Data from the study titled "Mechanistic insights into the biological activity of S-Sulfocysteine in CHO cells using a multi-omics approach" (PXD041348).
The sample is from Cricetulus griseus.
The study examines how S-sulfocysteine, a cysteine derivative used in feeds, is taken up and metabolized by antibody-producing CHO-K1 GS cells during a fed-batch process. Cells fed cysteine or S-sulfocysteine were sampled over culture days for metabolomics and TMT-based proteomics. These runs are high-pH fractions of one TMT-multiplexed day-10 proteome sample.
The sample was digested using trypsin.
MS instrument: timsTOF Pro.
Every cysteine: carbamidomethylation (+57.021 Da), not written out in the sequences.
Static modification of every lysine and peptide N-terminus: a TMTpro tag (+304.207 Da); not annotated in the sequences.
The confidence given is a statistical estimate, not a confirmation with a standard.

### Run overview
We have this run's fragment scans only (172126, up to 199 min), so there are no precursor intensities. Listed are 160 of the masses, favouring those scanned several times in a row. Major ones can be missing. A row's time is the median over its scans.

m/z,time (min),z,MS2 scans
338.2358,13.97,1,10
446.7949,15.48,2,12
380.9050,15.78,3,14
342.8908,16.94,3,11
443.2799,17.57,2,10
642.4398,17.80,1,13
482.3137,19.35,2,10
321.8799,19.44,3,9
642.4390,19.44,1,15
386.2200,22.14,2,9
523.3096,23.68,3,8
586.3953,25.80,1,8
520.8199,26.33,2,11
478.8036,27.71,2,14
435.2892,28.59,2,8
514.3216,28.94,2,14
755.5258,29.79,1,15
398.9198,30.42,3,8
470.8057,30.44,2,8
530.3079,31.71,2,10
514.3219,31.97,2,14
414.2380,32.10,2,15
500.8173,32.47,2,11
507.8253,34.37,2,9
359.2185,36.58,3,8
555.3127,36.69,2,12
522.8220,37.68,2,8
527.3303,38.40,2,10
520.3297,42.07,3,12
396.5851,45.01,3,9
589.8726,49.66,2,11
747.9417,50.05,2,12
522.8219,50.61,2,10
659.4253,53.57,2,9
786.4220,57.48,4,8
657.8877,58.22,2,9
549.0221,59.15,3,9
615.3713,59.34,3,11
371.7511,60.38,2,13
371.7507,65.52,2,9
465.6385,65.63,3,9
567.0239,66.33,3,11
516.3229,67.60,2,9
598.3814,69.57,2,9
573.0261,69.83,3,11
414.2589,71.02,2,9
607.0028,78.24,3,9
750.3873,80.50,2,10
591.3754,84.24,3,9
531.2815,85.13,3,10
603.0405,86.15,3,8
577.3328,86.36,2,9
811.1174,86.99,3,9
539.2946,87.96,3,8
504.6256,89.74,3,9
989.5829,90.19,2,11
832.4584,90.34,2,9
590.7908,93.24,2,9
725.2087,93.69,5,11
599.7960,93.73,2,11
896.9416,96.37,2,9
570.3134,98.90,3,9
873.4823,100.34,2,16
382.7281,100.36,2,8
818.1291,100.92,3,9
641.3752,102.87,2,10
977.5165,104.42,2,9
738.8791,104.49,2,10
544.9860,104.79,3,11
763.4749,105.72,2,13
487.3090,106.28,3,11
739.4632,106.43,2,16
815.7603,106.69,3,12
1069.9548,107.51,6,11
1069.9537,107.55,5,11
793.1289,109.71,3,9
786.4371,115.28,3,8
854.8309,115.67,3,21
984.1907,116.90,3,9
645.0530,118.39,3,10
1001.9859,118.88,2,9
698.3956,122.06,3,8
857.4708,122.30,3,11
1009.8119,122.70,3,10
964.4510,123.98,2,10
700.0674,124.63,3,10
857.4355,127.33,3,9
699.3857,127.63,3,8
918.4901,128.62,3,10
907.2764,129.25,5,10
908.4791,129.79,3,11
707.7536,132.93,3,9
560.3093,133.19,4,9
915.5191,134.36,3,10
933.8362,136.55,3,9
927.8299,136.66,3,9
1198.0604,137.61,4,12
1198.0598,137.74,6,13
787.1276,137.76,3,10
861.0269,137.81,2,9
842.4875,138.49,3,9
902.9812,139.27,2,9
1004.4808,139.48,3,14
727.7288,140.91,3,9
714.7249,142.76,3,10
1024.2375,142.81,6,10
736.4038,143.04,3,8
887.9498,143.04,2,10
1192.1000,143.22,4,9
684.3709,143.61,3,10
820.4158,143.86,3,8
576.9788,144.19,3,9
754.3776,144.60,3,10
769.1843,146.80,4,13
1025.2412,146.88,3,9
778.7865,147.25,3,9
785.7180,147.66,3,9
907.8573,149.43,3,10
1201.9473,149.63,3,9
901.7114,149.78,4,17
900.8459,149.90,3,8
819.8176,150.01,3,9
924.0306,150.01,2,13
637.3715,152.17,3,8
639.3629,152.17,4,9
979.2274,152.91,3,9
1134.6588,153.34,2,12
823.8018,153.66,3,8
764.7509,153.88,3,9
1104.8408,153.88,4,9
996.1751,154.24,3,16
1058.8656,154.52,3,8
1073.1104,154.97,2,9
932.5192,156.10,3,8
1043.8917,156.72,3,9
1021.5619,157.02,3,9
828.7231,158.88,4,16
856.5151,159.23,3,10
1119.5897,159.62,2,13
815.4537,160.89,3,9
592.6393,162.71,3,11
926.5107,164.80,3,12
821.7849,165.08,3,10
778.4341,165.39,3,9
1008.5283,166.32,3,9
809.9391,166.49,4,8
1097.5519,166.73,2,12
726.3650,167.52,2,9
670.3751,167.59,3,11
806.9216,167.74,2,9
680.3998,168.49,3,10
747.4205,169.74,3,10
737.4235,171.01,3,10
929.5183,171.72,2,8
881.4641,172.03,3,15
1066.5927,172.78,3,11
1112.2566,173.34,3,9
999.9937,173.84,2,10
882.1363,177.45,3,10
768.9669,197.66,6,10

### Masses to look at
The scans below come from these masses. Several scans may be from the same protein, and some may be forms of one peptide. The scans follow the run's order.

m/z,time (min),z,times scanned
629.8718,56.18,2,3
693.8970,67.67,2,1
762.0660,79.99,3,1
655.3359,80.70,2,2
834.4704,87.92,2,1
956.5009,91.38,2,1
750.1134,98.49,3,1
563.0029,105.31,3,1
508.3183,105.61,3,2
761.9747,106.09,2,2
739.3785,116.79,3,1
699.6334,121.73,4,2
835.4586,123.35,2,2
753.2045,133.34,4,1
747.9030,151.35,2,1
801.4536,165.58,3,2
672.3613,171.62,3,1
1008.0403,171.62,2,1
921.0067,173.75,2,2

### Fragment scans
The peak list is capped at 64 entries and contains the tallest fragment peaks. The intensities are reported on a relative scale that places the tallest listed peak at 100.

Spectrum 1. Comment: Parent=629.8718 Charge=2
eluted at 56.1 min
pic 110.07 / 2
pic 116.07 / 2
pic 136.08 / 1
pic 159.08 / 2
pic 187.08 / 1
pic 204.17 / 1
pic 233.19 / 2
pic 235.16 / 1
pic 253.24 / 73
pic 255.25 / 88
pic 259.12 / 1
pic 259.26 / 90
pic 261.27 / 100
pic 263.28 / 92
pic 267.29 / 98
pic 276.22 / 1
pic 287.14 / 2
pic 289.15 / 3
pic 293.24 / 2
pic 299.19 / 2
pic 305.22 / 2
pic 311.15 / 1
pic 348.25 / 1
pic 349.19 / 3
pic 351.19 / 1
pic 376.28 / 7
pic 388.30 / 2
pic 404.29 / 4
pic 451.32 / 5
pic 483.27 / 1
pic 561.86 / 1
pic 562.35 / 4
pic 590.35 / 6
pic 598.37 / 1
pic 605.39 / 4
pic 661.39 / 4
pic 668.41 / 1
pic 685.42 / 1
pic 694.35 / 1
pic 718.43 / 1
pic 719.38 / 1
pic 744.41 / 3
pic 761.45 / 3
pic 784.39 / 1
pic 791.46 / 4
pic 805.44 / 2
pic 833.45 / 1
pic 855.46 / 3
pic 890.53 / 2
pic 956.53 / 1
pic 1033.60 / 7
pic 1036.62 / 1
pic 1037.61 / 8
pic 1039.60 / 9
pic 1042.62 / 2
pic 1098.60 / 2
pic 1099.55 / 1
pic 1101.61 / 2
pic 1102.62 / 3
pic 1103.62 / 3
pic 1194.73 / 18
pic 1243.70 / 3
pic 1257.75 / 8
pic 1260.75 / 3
Suggested sequence: unidentified

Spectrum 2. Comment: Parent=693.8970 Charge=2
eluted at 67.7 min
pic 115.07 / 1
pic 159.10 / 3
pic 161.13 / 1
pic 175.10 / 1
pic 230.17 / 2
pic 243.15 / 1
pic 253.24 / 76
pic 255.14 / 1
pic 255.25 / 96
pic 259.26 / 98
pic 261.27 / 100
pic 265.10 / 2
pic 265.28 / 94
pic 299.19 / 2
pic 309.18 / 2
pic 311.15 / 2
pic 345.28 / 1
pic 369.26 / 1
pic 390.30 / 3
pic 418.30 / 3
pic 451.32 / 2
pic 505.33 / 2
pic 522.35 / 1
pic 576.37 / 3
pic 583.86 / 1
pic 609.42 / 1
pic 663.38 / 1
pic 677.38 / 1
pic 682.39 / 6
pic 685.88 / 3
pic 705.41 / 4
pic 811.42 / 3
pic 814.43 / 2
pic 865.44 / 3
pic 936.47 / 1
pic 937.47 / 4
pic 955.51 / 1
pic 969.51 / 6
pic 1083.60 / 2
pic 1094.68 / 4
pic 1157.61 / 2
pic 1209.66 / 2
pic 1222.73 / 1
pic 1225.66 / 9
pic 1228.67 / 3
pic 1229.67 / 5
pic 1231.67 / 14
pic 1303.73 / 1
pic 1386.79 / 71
Suggested sequence: LSAECAK, highly likely
Identified fragments: 390.30 -> a1; 418.30 -> b1; 451.32 -> y1; 505.33 -> b2; 522.35 -> y2; 576.37 -> b3; 682.39 -> y3; 705.41 -> b4; 811.42 -> y4; 865.44 -> b5; 936.47 -> b6; 969.51 -> y6; 1386.79 -> prec

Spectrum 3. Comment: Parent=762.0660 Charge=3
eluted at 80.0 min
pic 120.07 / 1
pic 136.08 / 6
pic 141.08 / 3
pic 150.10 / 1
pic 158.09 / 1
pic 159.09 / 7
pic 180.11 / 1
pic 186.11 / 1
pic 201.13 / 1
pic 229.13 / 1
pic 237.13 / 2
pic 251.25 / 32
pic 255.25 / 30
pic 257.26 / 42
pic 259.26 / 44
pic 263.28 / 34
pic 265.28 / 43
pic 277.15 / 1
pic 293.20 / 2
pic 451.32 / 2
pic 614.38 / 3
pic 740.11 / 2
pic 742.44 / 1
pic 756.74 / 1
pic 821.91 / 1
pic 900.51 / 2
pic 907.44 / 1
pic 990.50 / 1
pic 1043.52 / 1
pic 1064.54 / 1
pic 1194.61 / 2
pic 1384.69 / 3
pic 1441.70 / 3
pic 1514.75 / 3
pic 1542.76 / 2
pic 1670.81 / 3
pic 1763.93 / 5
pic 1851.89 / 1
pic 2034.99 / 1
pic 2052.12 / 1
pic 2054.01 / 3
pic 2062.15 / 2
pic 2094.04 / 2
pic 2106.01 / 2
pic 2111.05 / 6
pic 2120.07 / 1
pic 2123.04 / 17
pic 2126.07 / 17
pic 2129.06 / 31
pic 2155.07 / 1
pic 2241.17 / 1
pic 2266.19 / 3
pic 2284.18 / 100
Suggested sequence: TDRTEQWYGTQYK, highly likely
Identified fragments: 136.08 -> imm Y; 159.09 -> imm W; 451.32 -> y1; 614.38 -> y2; 742.44 -> y3; 900.51 -> y5; 1384.69 -> b8; 1441.70 -> b9; 1514.75 -> a10; 1542.76 -> b10; 1670.81 -> b11; 2284.18 -> prec

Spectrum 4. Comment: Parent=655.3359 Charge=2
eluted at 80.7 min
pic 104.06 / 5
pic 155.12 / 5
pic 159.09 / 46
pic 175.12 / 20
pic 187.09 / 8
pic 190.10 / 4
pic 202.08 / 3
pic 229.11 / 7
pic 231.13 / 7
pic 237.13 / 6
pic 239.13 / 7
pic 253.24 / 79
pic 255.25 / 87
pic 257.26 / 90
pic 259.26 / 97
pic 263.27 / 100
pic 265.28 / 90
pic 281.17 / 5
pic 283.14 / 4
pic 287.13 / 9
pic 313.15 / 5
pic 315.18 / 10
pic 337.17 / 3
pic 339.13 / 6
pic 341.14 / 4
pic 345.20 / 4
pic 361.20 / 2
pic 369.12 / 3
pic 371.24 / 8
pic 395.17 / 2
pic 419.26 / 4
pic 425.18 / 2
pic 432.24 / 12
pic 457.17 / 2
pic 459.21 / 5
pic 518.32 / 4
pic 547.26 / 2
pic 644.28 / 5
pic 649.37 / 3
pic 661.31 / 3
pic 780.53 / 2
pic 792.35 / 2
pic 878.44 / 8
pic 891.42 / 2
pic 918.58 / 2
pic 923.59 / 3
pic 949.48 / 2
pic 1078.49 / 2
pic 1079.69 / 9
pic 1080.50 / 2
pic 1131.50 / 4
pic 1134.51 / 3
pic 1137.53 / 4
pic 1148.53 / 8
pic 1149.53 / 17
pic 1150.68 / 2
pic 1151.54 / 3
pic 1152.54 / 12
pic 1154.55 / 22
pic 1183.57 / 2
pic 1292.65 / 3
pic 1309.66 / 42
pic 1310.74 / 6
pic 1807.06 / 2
Suggested sequence: NVMNDAWR, highly likely
Identified fragments: 104.06 -> imm M; 159.09 -> imm W; 175.12 -> y1; 361.20 -> y2; 419.26 -> b1; 432.24 -> y3; 518.32 -> b2; 547.26 -> y4; 644.28 -> y5-NH3; 649.37 -> b3; 661.31 -> y5; 792.35 -> y6; 878.44 -> b5; 891.42 -> y7; 949.48 -> b6; 1309.66 -> prec

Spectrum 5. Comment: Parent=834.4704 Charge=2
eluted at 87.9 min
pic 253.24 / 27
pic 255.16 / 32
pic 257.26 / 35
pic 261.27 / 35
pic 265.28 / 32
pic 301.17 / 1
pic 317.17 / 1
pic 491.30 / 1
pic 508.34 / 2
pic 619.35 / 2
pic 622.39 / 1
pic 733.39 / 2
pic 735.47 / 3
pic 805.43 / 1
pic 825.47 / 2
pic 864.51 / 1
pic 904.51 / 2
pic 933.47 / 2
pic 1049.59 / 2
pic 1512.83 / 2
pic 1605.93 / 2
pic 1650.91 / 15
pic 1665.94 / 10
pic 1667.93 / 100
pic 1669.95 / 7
Suggested sequence: WQNAELNGK, highly likely
Identified fragments: 491.30 -> b1; 508.34 -> y2; 619.35 -> b2; 622.39 -> y3; 733.39 -> b3; 735.47 -> y4; 825.47 -> prec-H2O²⁺; 864.51 -> y5; 933.47 -> b5; 1049.59 -> y7; 1667.93 -> prec

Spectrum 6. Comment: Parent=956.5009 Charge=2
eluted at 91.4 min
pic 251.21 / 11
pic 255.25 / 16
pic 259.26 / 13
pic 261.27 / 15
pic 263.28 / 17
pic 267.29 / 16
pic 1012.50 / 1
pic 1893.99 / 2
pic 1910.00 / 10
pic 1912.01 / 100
Suggested sequence: TEQWYGTQYK, about even
Identified fragments: 1012.50 -> b5; 1912.01 -> prec

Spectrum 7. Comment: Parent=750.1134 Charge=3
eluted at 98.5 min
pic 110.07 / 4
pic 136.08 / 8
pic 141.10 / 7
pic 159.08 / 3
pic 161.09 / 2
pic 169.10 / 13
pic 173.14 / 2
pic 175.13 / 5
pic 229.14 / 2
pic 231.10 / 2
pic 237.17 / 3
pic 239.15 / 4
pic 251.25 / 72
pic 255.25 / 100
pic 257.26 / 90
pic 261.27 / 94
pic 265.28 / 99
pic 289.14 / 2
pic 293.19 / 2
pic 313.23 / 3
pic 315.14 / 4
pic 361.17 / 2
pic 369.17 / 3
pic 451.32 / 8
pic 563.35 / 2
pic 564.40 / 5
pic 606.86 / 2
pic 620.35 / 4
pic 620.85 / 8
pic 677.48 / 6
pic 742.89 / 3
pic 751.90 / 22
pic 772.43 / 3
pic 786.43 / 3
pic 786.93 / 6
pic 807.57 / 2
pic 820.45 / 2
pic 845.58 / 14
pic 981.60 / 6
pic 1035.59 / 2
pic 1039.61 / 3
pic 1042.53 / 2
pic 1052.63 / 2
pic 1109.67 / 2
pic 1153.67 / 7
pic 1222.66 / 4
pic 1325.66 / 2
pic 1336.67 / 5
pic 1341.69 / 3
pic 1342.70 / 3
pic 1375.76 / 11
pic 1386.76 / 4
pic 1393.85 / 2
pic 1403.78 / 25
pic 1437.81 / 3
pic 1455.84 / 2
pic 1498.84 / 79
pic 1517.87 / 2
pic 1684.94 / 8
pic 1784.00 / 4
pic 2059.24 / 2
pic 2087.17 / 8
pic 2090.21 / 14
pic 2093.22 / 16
Suggested sequence: EKDATSYPALIK, highly likely
Identified fragments: 136.08 -> imm Y; 451.32 -> y1; 564.40 -> y2; 620.85 -> b6²⁺; 677.48 -> y3; 786.43 -> b9²⁺; 845.58 -> y5; 981.60 -> b3; 1035.59 -> b4-NH3; 1052.63 -> b4; 1153.67 -> b5; 1386.76 -> b7-NH3; 1403.78 -> b7; 1684.94 -> b10

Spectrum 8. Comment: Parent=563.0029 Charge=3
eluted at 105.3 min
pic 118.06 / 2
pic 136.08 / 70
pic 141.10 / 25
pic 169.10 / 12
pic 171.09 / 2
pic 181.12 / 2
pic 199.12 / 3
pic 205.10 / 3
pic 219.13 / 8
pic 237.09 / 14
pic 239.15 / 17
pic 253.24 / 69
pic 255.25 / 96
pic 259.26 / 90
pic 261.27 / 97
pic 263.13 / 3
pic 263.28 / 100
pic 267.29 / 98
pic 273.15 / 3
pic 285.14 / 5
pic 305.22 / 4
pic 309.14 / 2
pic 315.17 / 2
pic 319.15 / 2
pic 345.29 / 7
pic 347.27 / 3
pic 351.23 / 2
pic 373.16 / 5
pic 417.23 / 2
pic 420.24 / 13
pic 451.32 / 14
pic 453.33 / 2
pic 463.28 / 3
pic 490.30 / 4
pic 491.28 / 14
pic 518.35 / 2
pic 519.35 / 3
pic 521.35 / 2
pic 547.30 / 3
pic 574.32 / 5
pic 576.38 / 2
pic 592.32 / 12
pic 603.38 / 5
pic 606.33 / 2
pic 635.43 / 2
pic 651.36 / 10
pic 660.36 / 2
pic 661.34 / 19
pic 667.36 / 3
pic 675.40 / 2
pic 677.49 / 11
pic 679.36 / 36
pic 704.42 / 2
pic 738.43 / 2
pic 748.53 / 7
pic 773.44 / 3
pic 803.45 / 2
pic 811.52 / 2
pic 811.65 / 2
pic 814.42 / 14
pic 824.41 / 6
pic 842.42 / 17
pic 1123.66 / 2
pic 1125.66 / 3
Against scan 7, the neutral mass is about 561.33 Da lighter. Recurring here: that scan's y1 and y3. Shifted by that mass: scan 7's b5 to 592.32 (b3 here).
Suggested sequence: DATSYPALIK, almost certain
Identified fragments: 136.08 -> imm Y; 420.24 -> b1; 451.32 -> y1; 463.28 -> a2; 491.28 -> b2; 574.32 -> b3-H2O; 592.32 -> b3; 651.36 -> a4; 661.34 -> b4-H2O; 677.49 -> y3; 679.36 -> b4; 748.53 -> y4; 814.42 -> a5; 824.41 -> b5-H2O; 842.42 -> b5

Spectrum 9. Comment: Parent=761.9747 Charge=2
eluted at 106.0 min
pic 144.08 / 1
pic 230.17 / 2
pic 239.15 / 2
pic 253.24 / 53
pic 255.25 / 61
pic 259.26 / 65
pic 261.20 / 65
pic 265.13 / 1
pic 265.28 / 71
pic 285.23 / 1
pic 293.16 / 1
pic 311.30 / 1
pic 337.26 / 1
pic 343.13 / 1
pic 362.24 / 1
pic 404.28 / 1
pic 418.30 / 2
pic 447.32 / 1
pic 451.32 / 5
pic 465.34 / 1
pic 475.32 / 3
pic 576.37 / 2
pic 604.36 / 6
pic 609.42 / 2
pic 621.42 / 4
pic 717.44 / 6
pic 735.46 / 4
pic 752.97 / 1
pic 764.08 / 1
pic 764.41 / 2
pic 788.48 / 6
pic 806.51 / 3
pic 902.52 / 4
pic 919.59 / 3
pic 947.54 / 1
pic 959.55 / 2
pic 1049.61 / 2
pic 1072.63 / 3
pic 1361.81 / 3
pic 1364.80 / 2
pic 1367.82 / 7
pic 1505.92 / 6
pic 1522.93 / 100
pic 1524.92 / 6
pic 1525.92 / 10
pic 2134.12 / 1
Suggested sequence: GLELANGIK, highly likely
Identified fragments: 362.24 -> b1; 447.32 -> a2; 451.32 -> y1; 475.32 -> b2; 576.37 -> a3; 604.36 -> b3; 621.42 -> y3; 717.44 -> b4; 735.46 -> y4; 752.97 -> prec-H2O²⁺; 788.48 -> b5; 806.51 -> y5; 902.52 -> b6; 919.59 -> y6; 959.55 -> b7; 1072.63 -> b8; 1522.93 -> prec

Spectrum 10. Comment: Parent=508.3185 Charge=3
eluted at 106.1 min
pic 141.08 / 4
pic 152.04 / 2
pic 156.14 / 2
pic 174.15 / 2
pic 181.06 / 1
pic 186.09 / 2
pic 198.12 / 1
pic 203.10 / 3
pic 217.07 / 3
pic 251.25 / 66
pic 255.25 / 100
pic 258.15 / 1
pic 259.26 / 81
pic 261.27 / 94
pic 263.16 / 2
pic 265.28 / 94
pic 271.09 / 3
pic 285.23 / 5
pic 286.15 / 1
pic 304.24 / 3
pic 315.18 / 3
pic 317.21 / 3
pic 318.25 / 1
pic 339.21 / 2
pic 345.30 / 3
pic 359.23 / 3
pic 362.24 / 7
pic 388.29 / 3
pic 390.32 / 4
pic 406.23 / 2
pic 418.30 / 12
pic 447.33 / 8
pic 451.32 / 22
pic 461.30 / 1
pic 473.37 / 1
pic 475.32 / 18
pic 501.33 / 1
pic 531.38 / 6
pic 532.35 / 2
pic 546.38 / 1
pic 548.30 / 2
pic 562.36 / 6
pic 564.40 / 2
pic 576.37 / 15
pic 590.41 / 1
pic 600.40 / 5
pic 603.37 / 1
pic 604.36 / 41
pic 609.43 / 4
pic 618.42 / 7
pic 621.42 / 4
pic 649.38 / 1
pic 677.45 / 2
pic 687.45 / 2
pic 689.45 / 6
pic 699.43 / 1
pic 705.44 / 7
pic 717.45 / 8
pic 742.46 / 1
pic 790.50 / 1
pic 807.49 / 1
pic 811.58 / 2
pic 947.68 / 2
The same neutral mass as scan 9, in a different charge state and at about the same time. The peaks in common include that scan's b1, b2, b3, b4, y1 and y3.
Suggested sequence: GLELANGIK, almost certain
Identified fragments: 362.24 -> b1; 447.33 -> a2; 451.32 -> y1; 475.32 -> b2; 564.40 -> y2; 576.37 -> a3; 604.36 -> b3; 621.42 -> y3; 689.45 -> a4; 699.43 -> b4-H2O; 717.45 -> b4

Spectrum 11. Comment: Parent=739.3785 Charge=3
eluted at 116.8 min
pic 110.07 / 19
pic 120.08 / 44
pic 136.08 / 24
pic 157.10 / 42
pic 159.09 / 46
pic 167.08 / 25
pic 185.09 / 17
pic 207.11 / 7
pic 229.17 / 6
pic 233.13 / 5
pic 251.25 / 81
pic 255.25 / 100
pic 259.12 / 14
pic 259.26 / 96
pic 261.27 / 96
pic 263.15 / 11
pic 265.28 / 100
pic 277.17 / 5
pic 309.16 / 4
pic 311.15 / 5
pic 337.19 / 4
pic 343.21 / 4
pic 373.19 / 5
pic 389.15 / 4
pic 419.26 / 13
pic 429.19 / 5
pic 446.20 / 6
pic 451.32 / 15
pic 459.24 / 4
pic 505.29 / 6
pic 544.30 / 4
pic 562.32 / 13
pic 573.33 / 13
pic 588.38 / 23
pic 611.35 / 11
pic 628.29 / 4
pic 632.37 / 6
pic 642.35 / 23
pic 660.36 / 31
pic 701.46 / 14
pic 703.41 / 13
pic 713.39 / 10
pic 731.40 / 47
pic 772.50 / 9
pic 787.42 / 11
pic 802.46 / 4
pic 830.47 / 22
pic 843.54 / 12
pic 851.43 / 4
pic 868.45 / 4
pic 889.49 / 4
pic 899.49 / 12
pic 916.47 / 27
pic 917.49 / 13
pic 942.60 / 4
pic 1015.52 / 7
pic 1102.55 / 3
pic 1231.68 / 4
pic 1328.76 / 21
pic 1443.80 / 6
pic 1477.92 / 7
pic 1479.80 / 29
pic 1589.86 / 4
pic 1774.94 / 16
Suggested sequence: AEGPQEWVFQECK, almost certain
Identified fragments: 120.08 -> imm F; 159.09 -> imm W; 451.32 -> y1; 505.29 -> b2; 544.30 -> b3-H2O; 562.32 -> b3; 611.35 -> y2; 787.42 -> b5; 851.43 -> y4-NH3; 868.45 -> y4; 916.47 -> b6; 1015.52 -> y5; 1102.55 -> b7
Likely also present: GGPGSAVSPYPSFNPSSDVAALHK [z=4] - 419.26 -> b2; 573.33 -> b4; 588.38 -> y2; 660.36 -> b5; 701.46 -> y3; 731.40 -> b6; 772.50 -> y4; 830.47 -> b7; 843.54 -> y5; 942.60 -> y6; 1589.86 -> y12

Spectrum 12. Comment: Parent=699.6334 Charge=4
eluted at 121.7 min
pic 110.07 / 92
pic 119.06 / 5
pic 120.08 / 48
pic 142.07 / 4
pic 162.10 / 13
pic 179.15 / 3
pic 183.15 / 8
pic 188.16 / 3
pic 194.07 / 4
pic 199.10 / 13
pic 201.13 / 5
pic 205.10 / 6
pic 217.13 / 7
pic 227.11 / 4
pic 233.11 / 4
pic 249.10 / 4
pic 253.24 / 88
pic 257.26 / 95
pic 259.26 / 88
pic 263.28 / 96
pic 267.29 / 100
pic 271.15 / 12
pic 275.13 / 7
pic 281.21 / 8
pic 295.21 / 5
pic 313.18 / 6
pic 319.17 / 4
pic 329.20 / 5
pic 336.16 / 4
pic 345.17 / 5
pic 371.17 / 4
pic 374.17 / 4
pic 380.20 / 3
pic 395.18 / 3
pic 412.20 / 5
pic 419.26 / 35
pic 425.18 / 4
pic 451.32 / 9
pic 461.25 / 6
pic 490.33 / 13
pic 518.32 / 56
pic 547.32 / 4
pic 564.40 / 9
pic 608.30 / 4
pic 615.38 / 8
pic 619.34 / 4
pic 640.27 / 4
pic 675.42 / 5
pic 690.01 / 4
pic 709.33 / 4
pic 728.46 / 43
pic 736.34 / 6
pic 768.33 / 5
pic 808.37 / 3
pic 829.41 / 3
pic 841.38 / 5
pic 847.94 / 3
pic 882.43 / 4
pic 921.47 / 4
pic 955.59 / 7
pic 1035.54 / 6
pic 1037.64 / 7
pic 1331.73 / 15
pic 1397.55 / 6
Suggested sequence: NVPLPEFPEHPFQEEHLK, almost certain
Identified fragments: 110.07 -> imm H; 120.08 -> imm F; 374.17 -> PEF internal; 419.26 -> b1; 451.32 -> y1; 490.33 -> a2; 518.32 -> b2; 564.40 -> y2; 615.38 -> b3; 690.01 -> y14³⁺; 728.46 -> b4; 736.34 -> PEHPFQ internal; 768.33 -> PFQEEH internal; 847.94 -> y11²⁺; 921.47 -> y12²⁺; 1331.73 -> y8

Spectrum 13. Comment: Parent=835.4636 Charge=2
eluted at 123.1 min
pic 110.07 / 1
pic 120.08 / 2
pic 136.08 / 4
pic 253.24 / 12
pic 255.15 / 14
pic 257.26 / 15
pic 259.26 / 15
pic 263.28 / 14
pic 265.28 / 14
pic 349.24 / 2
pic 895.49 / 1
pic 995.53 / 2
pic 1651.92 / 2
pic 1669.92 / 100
Suggested sequence: EQLGYIVFSGPR, about even
Identified fragments: 120.08 -> imm F; 136.08 -> imm Y; 895.49 -> b5; 995.53 -> y9; 1669.92 -> prec

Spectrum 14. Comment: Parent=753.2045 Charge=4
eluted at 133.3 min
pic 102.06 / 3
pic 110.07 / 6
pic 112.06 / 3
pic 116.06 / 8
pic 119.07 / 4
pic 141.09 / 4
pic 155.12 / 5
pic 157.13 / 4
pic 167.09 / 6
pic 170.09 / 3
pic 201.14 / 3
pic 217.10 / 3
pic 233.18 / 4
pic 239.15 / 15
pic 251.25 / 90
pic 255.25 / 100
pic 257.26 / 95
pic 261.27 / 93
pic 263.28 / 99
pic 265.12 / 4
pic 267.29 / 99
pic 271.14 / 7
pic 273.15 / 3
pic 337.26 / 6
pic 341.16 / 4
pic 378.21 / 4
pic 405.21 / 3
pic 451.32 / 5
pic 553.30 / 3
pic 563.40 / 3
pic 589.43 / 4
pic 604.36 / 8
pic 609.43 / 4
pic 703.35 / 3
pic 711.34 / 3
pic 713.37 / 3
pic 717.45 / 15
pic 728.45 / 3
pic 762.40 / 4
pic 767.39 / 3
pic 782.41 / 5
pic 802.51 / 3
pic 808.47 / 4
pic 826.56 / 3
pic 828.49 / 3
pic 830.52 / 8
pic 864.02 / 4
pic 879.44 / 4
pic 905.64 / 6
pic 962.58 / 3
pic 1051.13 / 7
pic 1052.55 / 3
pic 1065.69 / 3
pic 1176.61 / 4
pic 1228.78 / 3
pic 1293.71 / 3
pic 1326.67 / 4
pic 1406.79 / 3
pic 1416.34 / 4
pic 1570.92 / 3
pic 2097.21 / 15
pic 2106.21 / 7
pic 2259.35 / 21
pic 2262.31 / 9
Suggested sequence: GLELANGIKVLLISDPTTDK, less likely
Identified fragments: 102.06 -> imm E; 451.32 -> y1; 604.36 -> b3; 717.45 -> b4; 802.51 -> b10²⁺; 1293.71 -> y9; 1406.79 -> y10

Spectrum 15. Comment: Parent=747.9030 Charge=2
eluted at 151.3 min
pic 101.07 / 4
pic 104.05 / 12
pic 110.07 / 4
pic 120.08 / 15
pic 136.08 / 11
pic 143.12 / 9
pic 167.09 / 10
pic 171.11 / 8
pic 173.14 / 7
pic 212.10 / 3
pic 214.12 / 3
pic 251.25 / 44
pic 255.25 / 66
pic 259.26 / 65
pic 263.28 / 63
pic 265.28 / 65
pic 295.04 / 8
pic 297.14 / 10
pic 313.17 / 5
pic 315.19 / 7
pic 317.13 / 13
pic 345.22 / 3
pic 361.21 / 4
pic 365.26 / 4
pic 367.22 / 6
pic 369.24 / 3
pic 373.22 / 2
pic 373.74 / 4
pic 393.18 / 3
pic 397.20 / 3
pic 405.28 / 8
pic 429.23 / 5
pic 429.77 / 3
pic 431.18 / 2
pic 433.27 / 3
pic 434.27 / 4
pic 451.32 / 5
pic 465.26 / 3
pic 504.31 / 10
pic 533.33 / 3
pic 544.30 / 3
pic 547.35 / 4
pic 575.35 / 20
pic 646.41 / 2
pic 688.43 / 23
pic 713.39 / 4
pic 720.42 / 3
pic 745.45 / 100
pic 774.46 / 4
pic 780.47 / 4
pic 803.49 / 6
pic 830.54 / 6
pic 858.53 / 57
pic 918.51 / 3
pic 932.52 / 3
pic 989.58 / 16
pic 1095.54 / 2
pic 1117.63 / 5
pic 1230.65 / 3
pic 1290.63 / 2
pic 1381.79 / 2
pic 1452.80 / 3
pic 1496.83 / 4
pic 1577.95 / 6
Suggested sequence: QAALGIMQMVE, almost certain
Identified fragments: 101.07 -> imm Q; 104.05 -> imm M; 405.28 -> a1; 433.27 -> b1; 504.31 -> b2; 547.35 -> a3; 575.35 -> b3; 688.43 -> b4; 745.45 -> b5; 830.54 -> a6; 858.53 -> b6; 989.58 -> b7; 1117.63 -> b8; 1230.65 -> b9-H2O

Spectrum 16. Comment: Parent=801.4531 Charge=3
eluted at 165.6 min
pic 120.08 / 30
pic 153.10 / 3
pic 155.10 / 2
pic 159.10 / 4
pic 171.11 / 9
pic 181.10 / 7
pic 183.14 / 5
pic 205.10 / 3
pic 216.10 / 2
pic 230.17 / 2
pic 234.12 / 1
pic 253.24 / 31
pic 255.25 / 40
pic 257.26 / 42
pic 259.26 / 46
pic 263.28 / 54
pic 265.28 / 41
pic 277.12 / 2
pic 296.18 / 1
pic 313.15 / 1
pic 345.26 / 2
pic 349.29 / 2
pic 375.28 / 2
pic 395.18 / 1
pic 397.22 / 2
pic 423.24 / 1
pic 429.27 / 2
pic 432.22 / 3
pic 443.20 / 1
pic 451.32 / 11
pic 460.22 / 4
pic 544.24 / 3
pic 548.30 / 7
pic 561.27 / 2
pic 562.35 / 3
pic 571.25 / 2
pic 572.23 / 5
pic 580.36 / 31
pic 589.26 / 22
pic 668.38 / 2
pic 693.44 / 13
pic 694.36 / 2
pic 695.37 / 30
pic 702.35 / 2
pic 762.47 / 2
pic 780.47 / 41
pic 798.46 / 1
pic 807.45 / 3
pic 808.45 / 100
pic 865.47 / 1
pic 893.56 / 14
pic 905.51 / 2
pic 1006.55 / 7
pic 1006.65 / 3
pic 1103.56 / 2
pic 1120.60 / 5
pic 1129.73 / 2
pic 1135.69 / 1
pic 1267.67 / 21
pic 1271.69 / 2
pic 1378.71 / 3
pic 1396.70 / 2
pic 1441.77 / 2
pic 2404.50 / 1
Suggested sequence: NEFIPTNFEILSLEK, almost certain
Identified fragments: 120.08 -> imm F; 277.12 -> EF internal; 313.15 -> PTN internal; 451.32 -> y1; 460.22 -> PTNF internal; 548.30 -> b2; 562.35 -> y2-H2O; 580.36 -> y2; 589.26 -> PTNFE internal; 693.44 -> y3; 695.37 -> b3; 702.35 -> PTNFEI internal; 762.47 -> y4-H2O; 780.47 -> y4; 808.45 -> b4; 893.56 -> y5; 905.51 -> b5; 1006.55 -> b6; 1006.65 -> y6; 1103.56 -> b7-NH3; 1120.60 -> b7; 1135.69 -> y7; 1267.67 -> b8; 1378.71 -> b9-H2O; 1396.70 -> b9

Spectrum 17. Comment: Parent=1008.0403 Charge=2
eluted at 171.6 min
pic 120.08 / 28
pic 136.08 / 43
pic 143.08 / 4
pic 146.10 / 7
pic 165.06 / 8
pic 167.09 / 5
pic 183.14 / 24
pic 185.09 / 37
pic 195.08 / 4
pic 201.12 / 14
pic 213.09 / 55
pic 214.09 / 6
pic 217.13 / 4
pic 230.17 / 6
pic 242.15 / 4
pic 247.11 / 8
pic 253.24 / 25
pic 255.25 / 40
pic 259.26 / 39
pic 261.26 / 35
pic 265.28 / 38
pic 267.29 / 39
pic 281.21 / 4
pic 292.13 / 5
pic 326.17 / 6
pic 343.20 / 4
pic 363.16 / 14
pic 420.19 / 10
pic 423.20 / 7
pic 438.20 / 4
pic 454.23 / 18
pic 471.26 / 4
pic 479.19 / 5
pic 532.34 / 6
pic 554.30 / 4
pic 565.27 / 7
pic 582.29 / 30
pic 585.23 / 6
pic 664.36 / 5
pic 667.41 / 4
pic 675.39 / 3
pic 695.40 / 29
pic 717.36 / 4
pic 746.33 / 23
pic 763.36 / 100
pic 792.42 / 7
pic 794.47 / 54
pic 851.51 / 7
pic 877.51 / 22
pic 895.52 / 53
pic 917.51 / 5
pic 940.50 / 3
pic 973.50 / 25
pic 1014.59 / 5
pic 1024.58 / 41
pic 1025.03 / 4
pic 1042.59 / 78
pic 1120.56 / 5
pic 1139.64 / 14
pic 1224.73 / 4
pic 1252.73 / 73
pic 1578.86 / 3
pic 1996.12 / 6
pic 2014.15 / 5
Suggested sequence: NLYVTFPIPDLQQY, almost certain
Identified fragments: 120.08 -> imm F; 136.08 -> imm Y; 201.12 -> VT internal; 213.09 -> PD internal; 214.09 -> PD internal iso1; 292.13 -> y2-H2O; 326.17 -> IPD internal; 420.19 -> y3-H2O; 438.20 -> y3; 454.23 -> PDLQ internal; 532.34 -> b2; 582.29 -> PDLQQ internal; 664.36 -> PIPDLQ internal; 667.41 -> a3; 695.40 -> b3; 746.33 -> y6-NH3; 763.36 -> y6; 794.47 -> b4; 877.51 -> b5-H2O; 895.52 -> b5; 973.50 -> y8; 1014.59 -> a6; 1024.58 -> b6-H2O; 1042.59 -> b6; 1120.56 -> y9; 1139.64 -> b7; 1224.73 -> a8; 1252.73 -> b8

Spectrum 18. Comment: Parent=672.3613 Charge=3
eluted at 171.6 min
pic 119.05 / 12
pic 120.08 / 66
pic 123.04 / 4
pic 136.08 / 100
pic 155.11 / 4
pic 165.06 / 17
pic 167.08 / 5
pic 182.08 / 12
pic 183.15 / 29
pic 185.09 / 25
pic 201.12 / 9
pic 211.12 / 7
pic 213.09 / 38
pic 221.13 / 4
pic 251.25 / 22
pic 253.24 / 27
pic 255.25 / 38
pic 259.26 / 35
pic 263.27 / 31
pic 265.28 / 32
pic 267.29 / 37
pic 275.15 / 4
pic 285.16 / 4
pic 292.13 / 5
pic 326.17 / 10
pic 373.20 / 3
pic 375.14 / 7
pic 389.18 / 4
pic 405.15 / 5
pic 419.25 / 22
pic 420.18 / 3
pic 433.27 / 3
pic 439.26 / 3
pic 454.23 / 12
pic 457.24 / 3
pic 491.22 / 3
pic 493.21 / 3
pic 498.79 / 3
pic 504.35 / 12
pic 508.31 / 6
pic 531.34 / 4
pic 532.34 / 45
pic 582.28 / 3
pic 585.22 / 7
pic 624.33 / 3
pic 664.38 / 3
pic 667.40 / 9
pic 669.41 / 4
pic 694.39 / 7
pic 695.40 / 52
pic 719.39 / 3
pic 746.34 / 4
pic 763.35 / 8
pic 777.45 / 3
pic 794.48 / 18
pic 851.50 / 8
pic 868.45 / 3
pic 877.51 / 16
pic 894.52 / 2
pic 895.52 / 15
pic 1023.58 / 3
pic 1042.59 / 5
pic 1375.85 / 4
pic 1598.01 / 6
Same neutral mass as scan 17, in a different charge state and at about the same time. Recurring here: scan 17's b2, b3, b4, b5, b6 and y6.
Suggested sequence: NLYVTFPIPDLQQY, almost certain
Identified fragments: 120.08 -> imm F; 136.08 -> imm Y; 182.08 -> y1; 185.09 -> PD-CO internal; 213.09 -> PD internal; 292.13 -> y2-H2O; 326.17 -> IPD internal; 419.25 -> b1; 454.23 -> PDLQ internal; 504.35 -> a2; 532.34 -> b2; 667.40 -> a3; 695.40 -> b3; 746.34 -> y6-NH3; 763.35 -> y6; 777.45 -> b4-NH3; 794.48 -> b4; 877.51 -> b5-H2O; 895.52 -> b5; 1042.59 -> b6

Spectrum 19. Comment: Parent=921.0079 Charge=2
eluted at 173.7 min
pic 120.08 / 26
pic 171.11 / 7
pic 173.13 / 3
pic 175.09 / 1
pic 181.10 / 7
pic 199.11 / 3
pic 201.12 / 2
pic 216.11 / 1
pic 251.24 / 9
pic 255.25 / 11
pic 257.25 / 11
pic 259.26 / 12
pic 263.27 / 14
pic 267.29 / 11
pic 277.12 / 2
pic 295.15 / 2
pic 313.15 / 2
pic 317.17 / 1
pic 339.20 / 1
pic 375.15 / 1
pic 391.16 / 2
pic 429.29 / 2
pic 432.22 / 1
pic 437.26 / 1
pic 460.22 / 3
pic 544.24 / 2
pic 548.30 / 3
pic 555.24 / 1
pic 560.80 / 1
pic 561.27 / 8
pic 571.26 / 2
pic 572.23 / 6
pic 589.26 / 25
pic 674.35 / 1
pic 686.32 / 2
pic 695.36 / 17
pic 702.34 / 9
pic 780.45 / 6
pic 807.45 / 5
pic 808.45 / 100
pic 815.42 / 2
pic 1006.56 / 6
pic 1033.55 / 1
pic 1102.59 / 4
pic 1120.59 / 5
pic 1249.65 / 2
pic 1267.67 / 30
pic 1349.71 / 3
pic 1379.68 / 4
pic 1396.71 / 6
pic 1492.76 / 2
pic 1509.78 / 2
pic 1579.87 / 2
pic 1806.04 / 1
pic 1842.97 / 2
Relative to scan 16, this peptide measures about 561.34 Da lighter. Shared peaks include that scan's b2, b3, b4, b6, b7, b8 and b9.
Suggested sequence: NEFIPTNFEILSL, almost certain
Identified fragments: 120.08 -> imm F; 181.10 -> PT-H2O internal; 199.11 -> PT internal; 201.12 -> y2-H2O; 277.12 -> EF internal; 313.15 -> PTN internal; 391.16 -> NFE internal; 460.22 -> PTNF internal; 548.30 -> b2; 589.26 -> PTNFE internal; 695.36 -> b3; 702.34 -> PTNFEI internal; 780.45 -> a4; 808.45 -> b4; 1006.56 -> b6; 1033.55 -> y9; 1102.59 -> b7-H2O; 1120.59 -> b7; 1249.65 -> b8-H2O; 1267.67 -> b8; 1379.68 -> b9-NH3; 1396.71 -> b9; 1492.76 -> b10-NH3; 1509.78 -> b10

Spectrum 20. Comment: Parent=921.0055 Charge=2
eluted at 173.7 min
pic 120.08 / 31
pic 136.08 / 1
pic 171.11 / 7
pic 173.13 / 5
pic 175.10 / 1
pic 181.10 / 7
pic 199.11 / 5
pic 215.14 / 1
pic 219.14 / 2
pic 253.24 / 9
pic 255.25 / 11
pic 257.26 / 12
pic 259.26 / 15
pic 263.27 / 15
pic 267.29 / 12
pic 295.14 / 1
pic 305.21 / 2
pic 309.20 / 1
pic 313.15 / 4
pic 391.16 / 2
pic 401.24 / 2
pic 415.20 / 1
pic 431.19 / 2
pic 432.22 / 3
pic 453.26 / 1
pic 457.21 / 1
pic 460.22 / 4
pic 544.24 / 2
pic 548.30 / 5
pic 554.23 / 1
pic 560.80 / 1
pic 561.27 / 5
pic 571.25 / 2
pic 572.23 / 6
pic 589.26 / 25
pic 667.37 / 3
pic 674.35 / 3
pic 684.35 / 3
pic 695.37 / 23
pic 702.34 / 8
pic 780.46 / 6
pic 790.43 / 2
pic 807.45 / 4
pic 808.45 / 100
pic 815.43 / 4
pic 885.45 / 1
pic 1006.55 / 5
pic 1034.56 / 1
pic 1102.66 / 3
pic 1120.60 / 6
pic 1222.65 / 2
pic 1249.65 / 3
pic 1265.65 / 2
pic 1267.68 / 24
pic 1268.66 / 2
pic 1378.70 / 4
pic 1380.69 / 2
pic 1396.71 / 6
Same precursor as scan 19 and at about the same time. The peaks in common include scan 19's b2, b3, b4, b6, b7, b8 and b9.
Suggested sequence: NEFIPTNFEILSL, almost certain
Identified fragments: 120.08 -> imm F; 171.11 -> PT-CO internal; 181.10 -> PT-H2O internal; 199.11 -> PT internal; 219.14 -> y2; 295.14 -> PTN-H2O internal; 305.21 -> tag ion; 313.15 -> PTN internal; 391.16 -> NFE internal; 460.22 -> PTNF internal; 548.30 -> b2; 589.26 -> PTNFE internal; 667.37 -> a3; 695.37 -> b3; 702.34 -> PTNFEI internal; 780.46 -> a4; 790.43 -> b4-H2O; 808.45 -> b4; 1006.55 -> b6; 1120.60 -> b7; 1249.65 -> b8-H2O; 1267.68 -> b8; 1378.70 -> b9-H2O; 1396.71 -> b9

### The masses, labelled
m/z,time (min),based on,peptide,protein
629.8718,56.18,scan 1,unknown,-
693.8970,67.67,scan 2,LSAECAK,Ide
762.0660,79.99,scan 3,TDRTEQWYGTQYK,Ide
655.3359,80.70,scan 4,NVMNDAWR,Ide
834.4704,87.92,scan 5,WQNAELNGK,Ide
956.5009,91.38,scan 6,TEQWYGTQYK (uncertain),"Ide, if the peptide is right"
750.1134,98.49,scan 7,EKDATSYPALIK,Ide
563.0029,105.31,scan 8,DATSYPALIK,Ide
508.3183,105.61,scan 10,GLELANGIK,Ide
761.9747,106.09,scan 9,GLELANGIK,Ide
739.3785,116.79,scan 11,AEGPQEWVFQECK,Ide
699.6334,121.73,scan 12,NVPLPEFPEHPFQEEHLK,Ide
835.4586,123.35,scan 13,EQLGYIVFSGPR (uncertain),"Ide, if the peptide is right"
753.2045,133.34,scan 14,GLELANGIKVLLISDPTTDK (only a guess),"Ide, if the peptide is right"
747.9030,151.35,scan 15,QAALGIMQMVE,Ide
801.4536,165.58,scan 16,NEFIPTNFEILSLEK,Ide
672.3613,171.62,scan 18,NLYVTFPIPDLQQY,Ide
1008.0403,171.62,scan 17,NLYVTFPIPDLQQY,Ide
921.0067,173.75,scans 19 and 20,NEFIPTNFEILSL,Ide

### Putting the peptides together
- Scans 2, 3, 4, 5, 7, 8, 9, 10, 11, 12, 15, 16, 17, 18, 19 and 20: 13 peptides of Insulin-degrading enzyme (Ide, A0A9J7JGJ6). These scans cover residues 67-75, 194-201, 283-300, 313-326, 404-416, 490-502, 514-522, 529-553, 737-747 and 901-907 of its 1020 residues. Scans 6, 13 and 14 may belong here too.